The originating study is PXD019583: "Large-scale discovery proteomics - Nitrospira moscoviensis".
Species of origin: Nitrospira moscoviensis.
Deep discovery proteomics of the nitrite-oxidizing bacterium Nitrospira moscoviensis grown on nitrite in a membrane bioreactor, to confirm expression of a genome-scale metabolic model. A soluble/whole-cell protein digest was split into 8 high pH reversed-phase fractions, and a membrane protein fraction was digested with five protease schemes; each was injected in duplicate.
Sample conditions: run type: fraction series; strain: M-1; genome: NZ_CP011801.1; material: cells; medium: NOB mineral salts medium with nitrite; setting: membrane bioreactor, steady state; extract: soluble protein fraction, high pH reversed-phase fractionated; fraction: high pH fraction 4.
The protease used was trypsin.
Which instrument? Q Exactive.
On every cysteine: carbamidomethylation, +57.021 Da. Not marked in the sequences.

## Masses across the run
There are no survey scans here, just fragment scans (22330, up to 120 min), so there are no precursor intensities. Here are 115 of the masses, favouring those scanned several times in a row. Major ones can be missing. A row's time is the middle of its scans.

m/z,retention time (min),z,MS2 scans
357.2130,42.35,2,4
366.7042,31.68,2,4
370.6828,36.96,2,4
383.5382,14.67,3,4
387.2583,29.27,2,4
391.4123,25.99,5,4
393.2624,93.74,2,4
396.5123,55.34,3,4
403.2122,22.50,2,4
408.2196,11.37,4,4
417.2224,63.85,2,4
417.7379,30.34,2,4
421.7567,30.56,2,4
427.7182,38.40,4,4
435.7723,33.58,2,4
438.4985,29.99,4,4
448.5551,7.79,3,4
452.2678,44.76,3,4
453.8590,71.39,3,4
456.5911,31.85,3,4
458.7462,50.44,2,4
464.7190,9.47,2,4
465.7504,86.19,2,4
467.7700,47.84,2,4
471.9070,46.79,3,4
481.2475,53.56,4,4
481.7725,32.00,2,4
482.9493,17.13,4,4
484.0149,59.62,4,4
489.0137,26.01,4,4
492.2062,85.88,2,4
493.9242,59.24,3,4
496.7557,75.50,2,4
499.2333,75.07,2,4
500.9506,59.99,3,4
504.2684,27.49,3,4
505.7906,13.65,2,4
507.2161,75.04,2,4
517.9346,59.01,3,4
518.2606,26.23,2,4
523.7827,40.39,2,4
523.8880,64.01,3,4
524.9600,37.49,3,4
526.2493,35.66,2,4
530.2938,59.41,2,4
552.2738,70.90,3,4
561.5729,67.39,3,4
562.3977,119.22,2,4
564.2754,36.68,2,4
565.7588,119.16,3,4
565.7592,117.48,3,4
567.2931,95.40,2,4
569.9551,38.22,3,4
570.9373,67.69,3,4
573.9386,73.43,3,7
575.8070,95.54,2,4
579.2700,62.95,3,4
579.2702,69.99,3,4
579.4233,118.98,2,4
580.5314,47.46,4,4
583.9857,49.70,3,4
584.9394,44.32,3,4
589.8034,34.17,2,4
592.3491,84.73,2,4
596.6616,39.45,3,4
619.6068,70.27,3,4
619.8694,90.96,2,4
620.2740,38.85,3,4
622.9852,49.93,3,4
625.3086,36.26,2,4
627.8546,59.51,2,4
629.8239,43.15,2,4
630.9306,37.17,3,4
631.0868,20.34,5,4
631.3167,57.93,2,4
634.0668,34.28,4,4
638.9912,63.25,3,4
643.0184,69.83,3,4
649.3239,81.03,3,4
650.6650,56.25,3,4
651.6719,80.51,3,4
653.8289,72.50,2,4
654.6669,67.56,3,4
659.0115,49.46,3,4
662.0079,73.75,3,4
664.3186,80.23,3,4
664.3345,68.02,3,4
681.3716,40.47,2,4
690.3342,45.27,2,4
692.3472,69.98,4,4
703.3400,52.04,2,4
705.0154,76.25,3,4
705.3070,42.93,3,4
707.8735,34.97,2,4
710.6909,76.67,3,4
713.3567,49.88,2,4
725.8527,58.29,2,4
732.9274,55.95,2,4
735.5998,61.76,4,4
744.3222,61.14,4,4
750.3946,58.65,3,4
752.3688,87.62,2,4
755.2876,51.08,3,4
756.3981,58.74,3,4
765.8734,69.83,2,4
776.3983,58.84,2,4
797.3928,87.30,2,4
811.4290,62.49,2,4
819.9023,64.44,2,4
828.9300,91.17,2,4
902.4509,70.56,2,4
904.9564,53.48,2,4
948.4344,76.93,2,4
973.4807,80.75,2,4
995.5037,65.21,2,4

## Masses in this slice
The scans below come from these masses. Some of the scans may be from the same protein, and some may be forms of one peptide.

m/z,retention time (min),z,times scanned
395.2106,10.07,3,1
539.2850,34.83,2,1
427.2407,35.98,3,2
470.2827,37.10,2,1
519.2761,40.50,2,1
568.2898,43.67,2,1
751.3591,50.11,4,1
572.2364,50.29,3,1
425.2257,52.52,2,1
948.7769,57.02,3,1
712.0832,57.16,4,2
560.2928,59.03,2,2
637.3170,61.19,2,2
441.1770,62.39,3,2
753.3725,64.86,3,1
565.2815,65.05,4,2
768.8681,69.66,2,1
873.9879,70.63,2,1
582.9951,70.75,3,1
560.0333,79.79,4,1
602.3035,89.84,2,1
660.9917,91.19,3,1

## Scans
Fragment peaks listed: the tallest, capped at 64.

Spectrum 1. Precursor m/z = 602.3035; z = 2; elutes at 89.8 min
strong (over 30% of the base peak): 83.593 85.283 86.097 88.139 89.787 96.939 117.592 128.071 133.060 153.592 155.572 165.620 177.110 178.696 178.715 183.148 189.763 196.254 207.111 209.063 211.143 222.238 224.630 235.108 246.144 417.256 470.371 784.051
Annotated peaks: no ion series assigned
Top hit: unidentified

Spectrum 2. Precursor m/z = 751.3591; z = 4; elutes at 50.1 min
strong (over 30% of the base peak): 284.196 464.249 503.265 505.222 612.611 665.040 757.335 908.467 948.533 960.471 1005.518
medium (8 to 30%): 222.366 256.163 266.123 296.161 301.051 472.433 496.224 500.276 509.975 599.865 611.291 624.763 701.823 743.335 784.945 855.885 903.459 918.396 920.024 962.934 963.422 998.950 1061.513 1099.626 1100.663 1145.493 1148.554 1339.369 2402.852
Annotated peaks:
ion	m/z
internal PPT	296.161
b4	496.224
y9²⁺	503.265
b12³⁺	505.222
b10²⁺	624.763
b12²⁺	757.335
y8	908.467
b17²⁺	962.934
y9	1005.518
Top hit: RDSHQGYEFQHQPVGSAAPPTVTFSEK isolated at M+2 (60%)
Protein: Uncharacterized protein (NITMOv2_3574, A0A0K2GGA4), if the peptide is right

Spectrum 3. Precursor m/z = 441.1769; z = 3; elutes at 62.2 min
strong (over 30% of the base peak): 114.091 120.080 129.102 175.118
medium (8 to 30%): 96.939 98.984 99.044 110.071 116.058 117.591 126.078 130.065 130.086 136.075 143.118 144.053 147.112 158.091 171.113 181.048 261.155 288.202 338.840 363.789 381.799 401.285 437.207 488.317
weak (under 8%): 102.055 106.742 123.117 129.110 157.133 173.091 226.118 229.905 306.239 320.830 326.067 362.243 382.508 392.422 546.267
Annotated peaks: no ion series assigned
Top hit: unidentified

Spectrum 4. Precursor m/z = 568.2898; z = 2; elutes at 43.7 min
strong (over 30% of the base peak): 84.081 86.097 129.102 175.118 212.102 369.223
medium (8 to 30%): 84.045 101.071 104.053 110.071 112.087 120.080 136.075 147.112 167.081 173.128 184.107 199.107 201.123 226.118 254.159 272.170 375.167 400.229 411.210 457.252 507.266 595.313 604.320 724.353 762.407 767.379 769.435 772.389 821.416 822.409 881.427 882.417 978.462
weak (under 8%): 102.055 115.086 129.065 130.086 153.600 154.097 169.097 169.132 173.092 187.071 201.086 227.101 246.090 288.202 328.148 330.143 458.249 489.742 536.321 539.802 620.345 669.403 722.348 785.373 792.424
Annotated peaks:
ion	m/z
imm(Q-NH3)	84.045
imm(Q)	101.071
imm(R-NH3)	112.087
imm(F)	120.080
a2	129.102
imm(Y)	136.075
y1	175.118
internal PNY	375.167
y3	400.229
y4	457.252
y8²⁺	489.742
y5	604.320
y6	767.379
y7	881.427
y8	978.462
Top hit: GVPNYFGPQR isolated at M+1 (90%)

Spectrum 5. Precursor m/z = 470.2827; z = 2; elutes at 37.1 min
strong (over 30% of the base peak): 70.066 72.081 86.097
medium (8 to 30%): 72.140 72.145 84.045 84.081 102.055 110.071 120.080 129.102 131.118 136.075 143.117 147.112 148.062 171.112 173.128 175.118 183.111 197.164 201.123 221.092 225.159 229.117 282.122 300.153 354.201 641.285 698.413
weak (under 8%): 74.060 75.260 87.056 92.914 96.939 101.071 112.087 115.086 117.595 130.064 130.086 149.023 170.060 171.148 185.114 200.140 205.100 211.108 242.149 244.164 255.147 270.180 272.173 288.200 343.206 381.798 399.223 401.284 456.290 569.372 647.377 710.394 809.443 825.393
Annotated peaks:
ion	m/z
imm(P)	70.066
imm(E-H2O)	84.045
imm(L/I)	86.097
imm(Q)	101.071
imm(E)	102.055
imm(R-NH3)	112.087
y1	175.118
b2	242.149
y2-NH3	255.147
y2	272.173
y3	343.206
y4	456.290
y5	569.372
y6	698.413
y7-NH3	809.443
Top hit: LQELLAPR (99%)
Protein: Putative Uncharacterized ABC-type transport system, permease component YbbP (NITMOv2_0267, A0A0K2G6V5)

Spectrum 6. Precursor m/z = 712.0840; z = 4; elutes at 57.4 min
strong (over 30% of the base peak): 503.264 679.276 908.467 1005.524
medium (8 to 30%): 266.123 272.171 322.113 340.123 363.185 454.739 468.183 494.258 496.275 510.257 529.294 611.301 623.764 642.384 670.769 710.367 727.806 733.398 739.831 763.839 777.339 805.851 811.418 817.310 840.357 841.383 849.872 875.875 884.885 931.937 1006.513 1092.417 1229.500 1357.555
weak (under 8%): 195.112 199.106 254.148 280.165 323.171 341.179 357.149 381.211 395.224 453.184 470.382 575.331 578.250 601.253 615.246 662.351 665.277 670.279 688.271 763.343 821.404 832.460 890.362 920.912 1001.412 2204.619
Annotated peaks:
ion	m/z
internal PP	195.112
internal PT	199.106
internal PVG	254.148
internal HQ	266.123
b3-H2O	322.113
b3	340.123
internal PVGS	341.179
y3	363.185
b11³⁺	453.184
y8²⁺	454.739
b4	468.183
y9-H2O²⁺	494.258
internal PPTVT	496.275
y9²⁺	503.264
y4	510.257
y5	611.301
b10²⁺	615.246
b11-H2O²⁺	670.279
b11-NH3²⁺	670.769
b11²⁺	679.276
b6	688.271
y6	710.367
b12²⁺	727.806
b13²⁺	777.339
b14²⁺	805.851
y7	811.418
b7	817.310
b15-H2O²⁺	840.357
b16-H2O²⁺	875.875
b16²⁺	884.885
y8	908.467
y9	1005.524
b10	1229.500
b11	1357.555
Top hit: DSHQGYEFQHQPVGSAAPPTVTFSEK isolated at M+1 (99%)
Protein: Uncharacterized protein (NITMOv2_3574, A0A0K2GGA4)

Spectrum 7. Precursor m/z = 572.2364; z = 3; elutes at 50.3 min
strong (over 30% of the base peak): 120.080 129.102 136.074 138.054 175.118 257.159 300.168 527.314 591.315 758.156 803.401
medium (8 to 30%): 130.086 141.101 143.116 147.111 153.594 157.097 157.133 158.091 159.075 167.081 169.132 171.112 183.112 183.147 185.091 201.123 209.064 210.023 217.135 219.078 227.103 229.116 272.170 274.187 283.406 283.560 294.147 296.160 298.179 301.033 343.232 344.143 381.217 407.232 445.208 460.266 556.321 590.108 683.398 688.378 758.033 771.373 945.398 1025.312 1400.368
Annotated peaks: no ion series assigned
Top hit: unidentified

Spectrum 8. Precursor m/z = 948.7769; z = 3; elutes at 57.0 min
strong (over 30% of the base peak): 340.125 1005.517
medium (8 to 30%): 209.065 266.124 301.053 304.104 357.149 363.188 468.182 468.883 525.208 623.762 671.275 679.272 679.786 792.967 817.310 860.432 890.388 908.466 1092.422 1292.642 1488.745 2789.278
Annotated peaks:
ion	m/z
internal HQ	266.124
b3	340.125
y3	363.188
b4	468.182
b5	525.208
b11²⁺	679.272
b7	817.310
y8	908.466
y9	1005.517
b9	1092.422
Top hit: DSHQGYEFQHQPVGSAAPPTVTFSEK (90%)
Protein: Uncharacterized protein (NITMOv2_3574, A0A0K2GGA4)

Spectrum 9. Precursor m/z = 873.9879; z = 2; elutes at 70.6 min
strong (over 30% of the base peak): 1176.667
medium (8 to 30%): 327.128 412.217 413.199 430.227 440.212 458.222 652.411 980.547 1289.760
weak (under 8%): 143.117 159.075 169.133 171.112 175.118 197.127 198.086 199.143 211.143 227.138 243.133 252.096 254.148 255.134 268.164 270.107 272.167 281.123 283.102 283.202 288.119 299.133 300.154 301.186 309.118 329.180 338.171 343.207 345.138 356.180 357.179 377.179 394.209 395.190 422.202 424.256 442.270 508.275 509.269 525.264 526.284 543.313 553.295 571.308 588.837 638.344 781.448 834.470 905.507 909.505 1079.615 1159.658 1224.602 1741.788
Annotated peaks:
ion	m/z
internal GL-CO	143.117
a2	159.075
internal PV-CO	169.133
internal GL	171.112
y1	175.118
internal PV	197.127
internal IP	211.143
internal PVA	268.164
b3-H2O	270.107
y2	272.167
b3	288.119
b4-H2O	327.128
internal GTGL	329.180
y3	343.207
b4	345.138
a5	430.227
b5-H2O	440.212
y4	442.270
b5	458.222
internal PVAQE	525.264
a6	543.313
b6-H2O	553.295
b6	571.308
y11²⁺	588.837
y6	652.411
y7	781.448
y8	909.505
y9	980.547
y10	1079.615
y11	1176.667
y12	1289.760
Top hit: EGTGLIPVAQEPLVAPR (99%)
Protein: Glucose-6-phosphate isomerase (NITMOv2_0275, A0A0K2G769)

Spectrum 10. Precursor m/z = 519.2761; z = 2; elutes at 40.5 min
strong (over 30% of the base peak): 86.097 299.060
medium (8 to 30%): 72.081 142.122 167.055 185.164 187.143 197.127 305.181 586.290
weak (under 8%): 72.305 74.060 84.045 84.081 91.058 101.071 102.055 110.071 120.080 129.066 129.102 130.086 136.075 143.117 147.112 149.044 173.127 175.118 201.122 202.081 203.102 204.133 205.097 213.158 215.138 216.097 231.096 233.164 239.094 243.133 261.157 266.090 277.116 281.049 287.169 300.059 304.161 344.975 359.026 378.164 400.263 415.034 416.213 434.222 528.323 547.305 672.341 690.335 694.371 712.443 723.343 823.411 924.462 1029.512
Annotated peaks:
ion	m/z
imm(T)	74.060
imm(E-H2O)	84.045
imm(K-NH3)	84.081
imm(L/I)	86.097
imm(E)	102.055
imm(F)	120.080
y1-H2O	129.102
y1-NH3	130.086
y1	147.112
a2	187.143
b2-H2O	197.127
internal TE-CO	203.102
y2	204.133
b2	215.138
internal TE	231.096
internal FL-CO	233.164
internal LE	243.133
internal FL	261.157
internal EF	277.116
y3-H2O	287.169
y3	305.181
internal TEF	378.164
y4-H2O	416.213
y4	434.222
y5	547.305
y6	694.371
y7	823.411
y8	924.462
Top hit: ITEFLETGK (99%)
Protein: Putative DNA polymerase IV, family X (N-terminal) (NITMOv2_3557, A0A0K2GGJ0)

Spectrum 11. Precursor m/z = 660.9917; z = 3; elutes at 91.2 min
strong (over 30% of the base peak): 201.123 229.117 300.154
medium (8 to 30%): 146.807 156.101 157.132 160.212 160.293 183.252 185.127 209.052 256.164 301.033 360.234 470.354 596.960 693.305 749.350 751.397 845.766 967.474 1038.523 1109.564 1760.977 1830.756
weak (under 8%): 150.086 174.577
Annotated peaks:
ion	m/z
internal IA-CO	157.132
internal IA	185.127
a2	201.123
b2	229.117
internal ALA	256.164
b3	300.154
y3	360.234
y13²⁺	749.350
y6	751.397
y8	967.474
y9	1038.523
y10	1109.564
Top hit: DIALALDCAASELYDKGR (90%)
Protein: Enolase (eno, A0A0K2GFS9)

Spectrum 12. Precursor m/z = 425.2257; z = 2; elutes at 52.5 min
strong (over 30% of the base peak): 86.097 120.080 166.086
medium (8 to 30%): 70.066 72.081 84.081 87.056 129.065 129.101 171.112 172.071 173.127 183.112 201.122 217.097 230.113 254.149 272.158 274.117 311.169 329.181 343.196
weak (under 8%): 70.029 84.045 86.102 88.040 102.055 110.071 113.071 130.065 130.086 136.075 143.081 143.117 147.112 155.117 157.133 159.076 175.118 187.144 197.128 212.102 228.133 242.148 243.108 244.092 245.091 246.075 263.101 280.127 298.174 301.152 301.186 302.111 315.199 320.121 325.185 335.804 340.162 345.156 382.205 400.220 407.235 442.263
Annotated peaks:
ion	m/z
imm(V)	72.081
imm(L/I)	86.097
imm(N)	87.056
imm(F)	120.080
internal AG	129.065
internal AA	143.081
internal AV-CO	143.117
internal SA	159.076
y1	166.086
internal AV	171.112
internal GN	172.071
a2	173.127
b2-H2O	183.112
b2	201.122
internal SAA-H2O	212.102
internal VAG	228.133
internal SAA	230.113
internal AAV	242.148
internal AGN	243.108
b3-H2O	254.149
y2-NH3	263.101
b3	272.158
y2	280.127
a4	315.199
y3-NH3	320.121
b4-H2O	325.185
internal SAAV	329.181
b4	343.196
b5	442.263
Top hit: LSAAVAGNF (99%)
Protein: Putative Lipoprotein, TraT related (NITMOv2_4833, A0A0K2GJT5)

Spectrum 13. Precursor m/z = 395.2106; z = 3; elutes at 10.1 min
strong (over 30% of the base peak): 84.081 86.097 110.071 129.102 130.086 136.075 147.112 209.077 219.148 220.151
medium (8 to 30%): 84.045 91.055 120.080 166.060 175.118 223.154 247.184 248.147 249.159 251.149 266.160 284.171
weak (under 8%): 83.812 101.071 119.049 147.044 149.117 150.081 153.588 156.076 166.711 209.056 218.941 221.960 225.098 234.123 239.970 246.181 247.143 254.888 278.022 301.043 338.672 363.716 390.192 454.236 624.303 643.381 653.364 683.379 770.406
Annotated peaks:
ion	m/z
imm(Q-NH3)	84.045
imm(K-NH3)	84.081
imm(L/I)	86.097
imm(Q)	101.071
imm(H)	110.071
y1-H2O	129.102
y1-NH3	130.086
imm(Y)	136.075
y1	147.112
internal LH-CO	223.154
internal HS	225.098
a2	249.159
internal LH	251.149
y2-H2O	266.160
y2	284.171
y8²⁺	454.236
y6	683.379
y7	770.406
Top hit: YLHSTGQLHK (99%)
Protein: Glucose-6-phosphate isomerase (NITMOv2_0275, A0A0K2G769)

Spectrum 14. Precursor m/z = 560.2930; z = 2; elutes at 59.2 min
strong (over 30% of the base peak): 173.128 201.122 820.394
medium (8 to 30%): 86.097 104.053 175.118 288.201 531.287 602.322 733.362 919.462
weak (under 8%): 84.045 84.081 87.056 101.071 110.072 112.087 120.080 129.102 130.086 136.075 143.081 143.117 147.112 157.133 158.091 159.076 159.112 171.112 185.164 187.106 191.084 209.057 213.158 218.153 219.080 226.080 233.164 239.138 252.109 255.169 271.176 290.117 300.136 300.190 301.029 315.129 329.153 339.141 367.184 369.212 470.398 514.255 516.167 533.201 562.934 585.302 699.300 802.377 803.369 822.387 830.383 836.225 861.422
Annotated peaks:
ion	m/z
imm(E-H2O)	84.045
imm(L/I)	86.097
imm(N)	87.056
imm(M)	104.053
imm(R-NH3)	112.087
y1-NH3	158.091
internal VS-CO	159.112
a2	173.128
y1	175.118
internal LV-CO	185.164
internal VS	187.106
internal SM-CO	191.084
b2	201.122
internal LV	213.158
internal SM	219.080
y2-NH3	271.176
y2	288.201
internal SMA	290.117
b3	300.190
internal ANE	315.129
y6²⁺	367.184
b4-H2O	369.212
y4-NH3	514.255
y4	531.287
y5-NH3	585.302
y5	602.322
y6	733.362
y7-H2O	802.377
y7-NH3	803.369
y7	820.394
y8	919.462
Top hit: SLVSMANELR (99%)
Protein: Glucose-6-phosphate isomerase (NITMOv2_0275, A0A0K2G769)

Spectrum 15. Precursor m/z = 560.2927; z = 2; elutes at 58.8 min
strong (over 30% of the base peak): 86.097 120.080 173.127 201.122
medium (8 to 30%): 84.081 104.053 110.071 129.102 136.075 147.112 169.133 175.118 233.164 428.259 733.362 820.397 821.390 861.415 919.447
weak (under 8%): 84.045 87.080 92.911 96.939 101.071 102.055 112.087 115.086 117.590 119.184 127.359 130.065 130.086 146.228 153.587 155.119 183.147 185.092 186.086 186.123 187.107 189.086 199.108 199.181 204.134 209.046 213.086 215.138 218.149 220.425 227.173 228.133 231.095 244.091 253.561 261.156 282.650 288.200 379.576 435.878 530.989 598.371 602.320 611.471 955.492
The same precursor as scan 14 and at about the same time. Shared peaks include scan 14's b2, y1, y2, y5, y6, y7 and y8.
Annotated peaks:
ion	m/z
imm(E-H2O)	84.045
imm(L/I)	86.097
imm(E)	102.055
imm(M)	104.053
imm(R-NH3)	112.087
a2	173.127
y1	175.118
internal AN	186.086
internal VS	187.107
b2	201.122
internal NE	244.091
y2	288.200
y5	602.320
y6	733.362
y7	820.397
y8	919.447
Top hit: SLVSMANELR (99%)
Protein: Glucose-6-phosphate isomerase (NITMOv2_0275, A0A0K2G769)

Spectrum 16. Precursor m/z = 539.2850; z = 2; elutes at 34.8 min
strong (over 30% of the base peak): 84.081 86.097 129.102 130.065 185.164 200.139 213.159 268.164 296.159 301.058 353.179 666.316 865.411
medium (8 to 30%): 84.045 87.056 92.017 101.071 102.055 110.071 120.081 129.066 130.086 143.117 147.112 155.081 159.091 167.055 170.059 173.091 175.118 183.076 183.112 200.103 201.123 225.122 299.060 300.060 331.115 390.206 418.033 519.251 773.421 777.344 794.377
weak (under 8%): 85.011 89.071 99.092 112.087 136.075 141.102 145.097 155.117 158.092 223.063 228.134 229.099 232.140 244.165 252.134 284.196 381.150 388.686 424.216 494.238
Annotated peaks:
ion	m/z
imm(E-H2O)	84.045
imm(L/I)	86.097
imm(Q)	101.071
imm(E)	102.055
imm(R-NH3)	112.087
imm(F)	120.081
y1-NH3	158.092
y1	175.118
a2	185.164
b2	213.159
y2	232.140
b3	284.196
y7-H2O²⁺	388.686
y4	390.206
y5	519.251
y6	666.316
y7-NH3	777.344
y7	794.377
y8	865.411
Top hit: VLAQFESAGR (99%)
Protein: Glucose-6-phosphate isomerase (NITMOv2_0275, A0A0K2G769)

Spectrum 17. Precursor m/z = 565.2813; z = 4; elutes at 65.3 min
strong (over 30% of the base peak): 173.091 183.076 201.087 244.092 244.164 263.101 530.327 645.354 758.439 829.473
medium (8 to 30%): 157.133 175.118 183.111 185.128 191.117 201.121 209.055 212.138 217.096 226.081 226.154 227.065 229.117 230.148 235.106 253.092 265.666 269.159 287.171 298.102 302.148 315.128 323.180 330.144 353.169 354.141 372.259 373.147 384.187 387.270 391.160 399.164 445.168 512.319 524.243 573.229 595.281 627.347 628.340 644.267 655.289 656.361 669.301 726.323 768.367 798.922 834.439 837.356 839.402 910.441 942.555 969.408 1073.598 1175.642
Annotated peaks:
ion	m/z
internal IA-CO	157.133
a2	173.091
b2-H2O	183.076
internal IA	185.128
b2	201.087
internal LD-CO	201.121
internal TK-H2O	212.138
y2-H2O	226.154
internal LD	229.117
internal TK	230.148
internal FD-CO	235.106
internal DQ	244.092
y2	244.164
internal DH	253.092
internal FD	263.101
y5²⁺	265.666
internal GTK-H2O	269.159
internal GTK	287.171
internal DQA	315.128
y6²⁺	323.180
b3-H2O	330.144
internal DHT	354.141
y3	372.259
internal FDQ	391.160
b4-H2O	445.168
y5-H2O	512.319
y5	530.327
b5-H2O	573.229
y6-H2O	627.347
b6-H2O	644.267
y6	645.354
y12²⁺	656.361
y7	758.439
y15²⁺	798.922
y8	829.473
y16²⁺	834.439
y9	942.555
y10	1073.598
Top hit: EAFDQAAVDHTMIALDGTKPK (99%)
Protein: Enolase (eno, A0A0K2GFS9)

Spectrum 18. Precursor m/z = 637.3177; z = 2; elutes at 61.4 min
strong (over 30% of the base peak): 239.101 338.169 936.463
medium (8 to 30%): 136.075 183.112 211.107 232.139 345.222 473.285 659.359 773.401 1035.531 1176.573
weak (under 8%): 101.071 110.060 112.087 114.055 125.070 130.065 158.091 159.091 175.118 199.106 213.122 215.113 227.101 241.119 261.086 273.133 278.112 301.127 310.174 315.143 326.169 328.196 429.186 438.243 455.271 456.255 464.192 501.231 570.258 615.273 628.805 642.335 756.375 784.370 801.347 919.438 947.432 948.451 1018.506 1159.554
Annotated peaks: no ion series assigned
Top hit: unassigned

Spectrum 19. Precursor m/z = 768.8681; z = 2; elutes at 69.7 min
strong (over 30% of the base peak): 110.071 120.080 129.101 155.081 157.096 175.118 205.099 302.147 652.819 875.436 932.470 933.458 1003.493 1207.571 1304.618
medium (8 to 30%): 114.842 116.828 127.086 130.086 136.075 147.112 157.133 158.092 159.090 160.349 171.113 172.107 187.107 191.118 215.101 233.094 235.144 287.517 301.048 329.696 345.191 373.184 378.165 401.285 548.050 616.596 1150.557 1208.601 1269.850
Annotated peaks:
ion	m/z
imm(F)	120.080
y1-NH3	158.092
y1	175.118
a2	205.099
b2	233.094
a3	302.147
internal PGFA	373.184
y3	401.285
y12²⁺	652.819
y7	875.436
y8	932.470
y9	1003.493
y10	1150.557
y11	1207.571
y12	1304.618
Top hit: TMPGFAGSEEELLR (99%)
Protein: Putative DNA polymerase IV, family X (N-terminal) (NITMOv2_3557, A0A0K2GGJ0)

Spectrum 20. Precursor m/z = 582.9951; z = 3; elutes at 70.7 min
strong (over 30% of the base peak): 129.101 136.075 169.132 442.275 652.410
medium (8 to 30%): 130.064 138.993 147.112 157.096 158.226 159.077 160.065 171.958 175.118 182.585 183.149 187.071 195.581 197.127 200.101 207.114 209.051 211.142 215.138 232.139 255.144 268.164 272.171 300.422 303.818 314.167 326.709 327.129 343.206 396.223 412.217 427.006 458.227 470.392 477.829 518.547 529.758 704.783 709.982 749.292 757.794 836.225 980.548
The same neutral mass as scan 9, in a different charge state and at about the same time. The peaks in common include that scan's b5, y1, y2, y3, y4, y6 and y9.
Annotated peaks:
ion	m/z
a2	159.077
y1	175.118
b2	187.071
y2-NH3	255.144
internal PVA	268.164
y2	272.171
y6²⁺	326.709
b4-H2O	327.129
y3	343.206
internal PVAQ	396.223
y4	442.275
b5	458.227
y6	652.410
y9	980.548
Top hit: EGTGLIPVAQEPLVAPR (99%)
Protein: Glucose-6-phosphate isomerase (NITMOv2_0275, A0A0K2G769)

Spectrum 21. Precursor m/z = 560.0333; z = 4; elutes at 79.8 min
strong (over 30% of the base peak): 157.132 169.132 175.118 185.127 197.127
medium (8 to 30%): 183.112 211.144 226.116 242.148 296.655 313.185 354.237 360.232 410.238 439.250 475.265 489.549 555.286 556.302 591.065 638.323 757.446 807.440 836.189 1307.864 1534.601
Annotated peaks:
ion	m/z
y1	175.118
y3	360.232
y4	475.265
y10²⁺	555.286
b6	556.302
y5	638.323
Top hit: AGKDIALALDCAASELYDKGR (90%)
Protein: Enolase (eno, A0A0K2GFS9)

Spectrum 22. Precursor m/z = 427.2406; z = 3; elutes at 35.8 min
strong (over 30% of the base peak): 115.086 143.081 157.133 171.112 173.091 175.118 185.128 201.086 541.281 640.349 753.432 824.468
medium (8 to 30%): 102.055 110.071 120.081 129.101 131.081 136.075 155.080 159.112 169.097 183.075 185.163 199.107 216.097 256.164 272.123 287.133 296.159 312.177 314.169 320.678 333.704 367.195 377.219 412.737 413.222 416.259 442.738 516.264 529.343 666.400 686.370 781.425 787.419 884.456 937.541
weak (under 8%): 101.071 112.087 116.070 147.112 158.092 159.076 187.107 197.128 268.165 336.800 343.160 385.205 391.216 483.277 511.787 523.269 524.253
Annotated peaks:
ion	m/z
imm(Q)	101.071
imm(E)	102.055
imm(H)	110.071
imm(R-NH3)	112.087
a2	115.086
b2	143.081
internal AL-CO	157.133
y1-NH3	158.092
internal AE-CO	173.091
y1	175.118
internal AE-H2O	183.075
internal AL	185.128
internal AE	201.086
internal ALA	256.164
b3	272.123
internal EAL-H2O	296.159
y2	312.177
internal EAL	314.169
y5²⁺	320.678
b4	343.160
y6²⁺	377.219
internal AEAL	385.205
y7²⁺	412.737
y3	413.222
y4-H2O	523.269
y4-NH3	524.253
y4	541.281
y5	640.349
y6	753.432
y7	824.468
Top hit: AAEALALVQTHR (99%)
Protein: Uncharacterized protein (NITMOv2_1741, A0A0K2GB14)
Apparently also in the isolation window: VSAGAIDHIAVAR, charge 3, m/z 427.24; its peaks: b2 187.107, y4 416.259, y5 529.343, y6 666.400, y7 781.425

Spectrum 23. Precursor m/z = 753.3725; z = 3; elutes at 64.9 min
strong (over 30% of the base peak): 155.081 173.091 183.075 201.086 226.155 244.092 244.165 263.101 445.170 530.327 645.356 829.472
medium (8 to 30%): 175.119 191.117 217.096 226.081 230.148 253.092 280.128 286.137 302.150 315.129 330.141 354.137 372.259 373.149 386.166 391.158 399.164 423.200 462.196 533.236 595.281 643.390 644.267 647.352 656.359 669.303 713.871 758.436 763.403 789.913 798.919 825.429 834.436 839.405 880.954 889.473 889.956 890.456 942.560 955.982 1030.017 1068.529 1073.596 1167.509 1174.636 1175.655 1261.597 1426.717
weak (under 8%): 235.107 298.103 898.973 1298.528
Same neutral mass as scan 17, in a different charge state and at about the same time. Shared peaks include that scan's y6, y7, y8, y9, y10, y12²⁺, y15²⁺ and y16²⁺.
Annotated peaks:
ion	m/z
a2	173.091
b2-H2O	183.075
b2	201.086
y2-H2O	226.155
internal TK	230.148
internal FD-CO	235.107
internal DQ	244.092
y2	244.165
internal DH	253.092
internal FD	263.101
internal AVD	286.137
internal DQA	315.129
b3-H2O	330.141
internal DHT	354.137
y3	372.259
internal DQAA	386.166
internal FDQ	391.158
b4-H2O	445.170
internal AFDQ	462.196
y5	530.327
b6-H2O	644.267
y6	645.356
y12-H2O²⁺	647.352
y12²⁺	656.359
y13²⁺	713.871
y7	758.436
y14²⁺	763.403
y15-H2O²⁺	789.913
y15²⁺	798.919
y16-H2O²⁺	825.429
y8	829.472
y16²⁺	834.436
y17-H2O²⁺	889.473
y17-NH3²⁺	889.956
y17-NH3²⁺ M+1	890.456
y9	942.560
y18²⁺	955.982
y10	1073.596
b11-H2O	1167.509
y11	1174.636
b12-H2O	1298.528
y13	1426.717
Top hit: EAFDQAAVDHTMIALDGTKPK (99%)
Protein: Enolase (eno, A0A0K2GFS9)

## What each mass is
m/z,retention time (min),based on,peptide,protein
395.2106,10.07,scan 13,YLHSTGQLHK,Glucose-6-phosphate isomerase (A0A0K2G769)
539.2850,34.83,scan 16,VLAQFESAGR,Glucose-6-phosphate isomerase (A0A0K2G769)
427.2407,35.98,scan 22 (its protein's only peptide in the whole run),AAEALALVQTHR,Uncharacterized protein (A0A0K2GB14) (rests on one peptide)
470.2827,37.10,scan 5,LQELLAPR,"Putative Uncharacterized ABC-type transport system, permease component YbbP (A0A0K2G6V5)"
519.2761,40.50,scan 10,ITEFLETGK,"Putative DNA polymerase IV, family X (N-terminal) (A0A0K2GGJ0)"
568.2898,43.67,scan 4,GVPNYFGPQR isolated at M+1,-
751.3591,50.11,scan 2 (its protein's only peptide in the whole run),RDSHQGYEFQHQPVGSAAPPTVTFSEK isolated at M+2 (uncertain),"Uncharacterized protein (A0A0K2GGA4), if the peptide is right (rests on one peptide)"
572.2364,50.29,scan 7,unknown,-
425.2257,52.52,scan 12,LSAAVAGNF,"Putative Lipoprotein, TraT related (A0A0K2GJT5)"
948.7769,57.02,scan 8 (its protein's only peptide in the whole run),DSHQGYEFQHQPVGSAAPPTVTFSEK,Uncharacterized protein (A0A0K2GGA4) (rests on one peptide)
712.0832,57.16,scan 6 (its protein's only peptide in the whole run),DSHQGYEFQHQPVGSAAPPTVTFSEK isolated at M+1,Uncharacterized protein (A0A0K2GGA4) (rests on one peptide)
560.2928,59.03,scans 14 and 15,SLVSMANELR,Glucose-6-phosphate isomerase (A0A0K2G769)
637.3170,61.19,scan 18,unknown,-
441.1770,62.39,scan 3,unknown,-
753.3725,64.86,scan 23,EAFDQAAVDHTMIALDGTKPK,eno
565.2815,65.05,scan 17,EAFDQAAVDHTMIALDGTKPK,eno
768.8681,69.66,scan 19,TMPGFAGSEEELLR,"Putative DNA polymerase IV, family X (N-terminal) (A0A0K2GGJ0)"
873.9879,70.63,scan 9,EGTGLIPVAQEPLVAPR,Glucose-6-phosphate isomerase (A0A0K2G769)
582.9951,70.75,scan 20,EGTGLIPVAQEPLVAPR,Glucose-6-phosphate isomerase (A0A0K2G769)
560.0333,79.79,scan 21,AGKDIALALDCAASELYDKGR,eno
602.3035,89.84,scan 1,unknown,-
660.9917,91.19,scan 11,DIALALDCAASELYDKGR,eno

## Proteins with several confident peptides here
- Scans 9, 13, 14, 15, 16 and 20: 4 peptides of Glucose-6-phosphate isomerase (NITMOv2_0275, A0A0K2G769). These scans cover residues 70-79, 290-306, 390-399 and 464-473 of its 564 residues.
- Scans 10 and 19: 2 peptides of Putative DNA polymerase IV, family X (N-terminal) (NITMOv2_3557, A0A0K2GGJ0). These scans cover residues 75-83 and 138-151 of its 162 residues.
- Scans 11, 17, 21 and 23: 3 peptides of Enolase (eno, A0A0K2GFS9). These scans cover residues 83-103 and 233-253 of its 428 residues.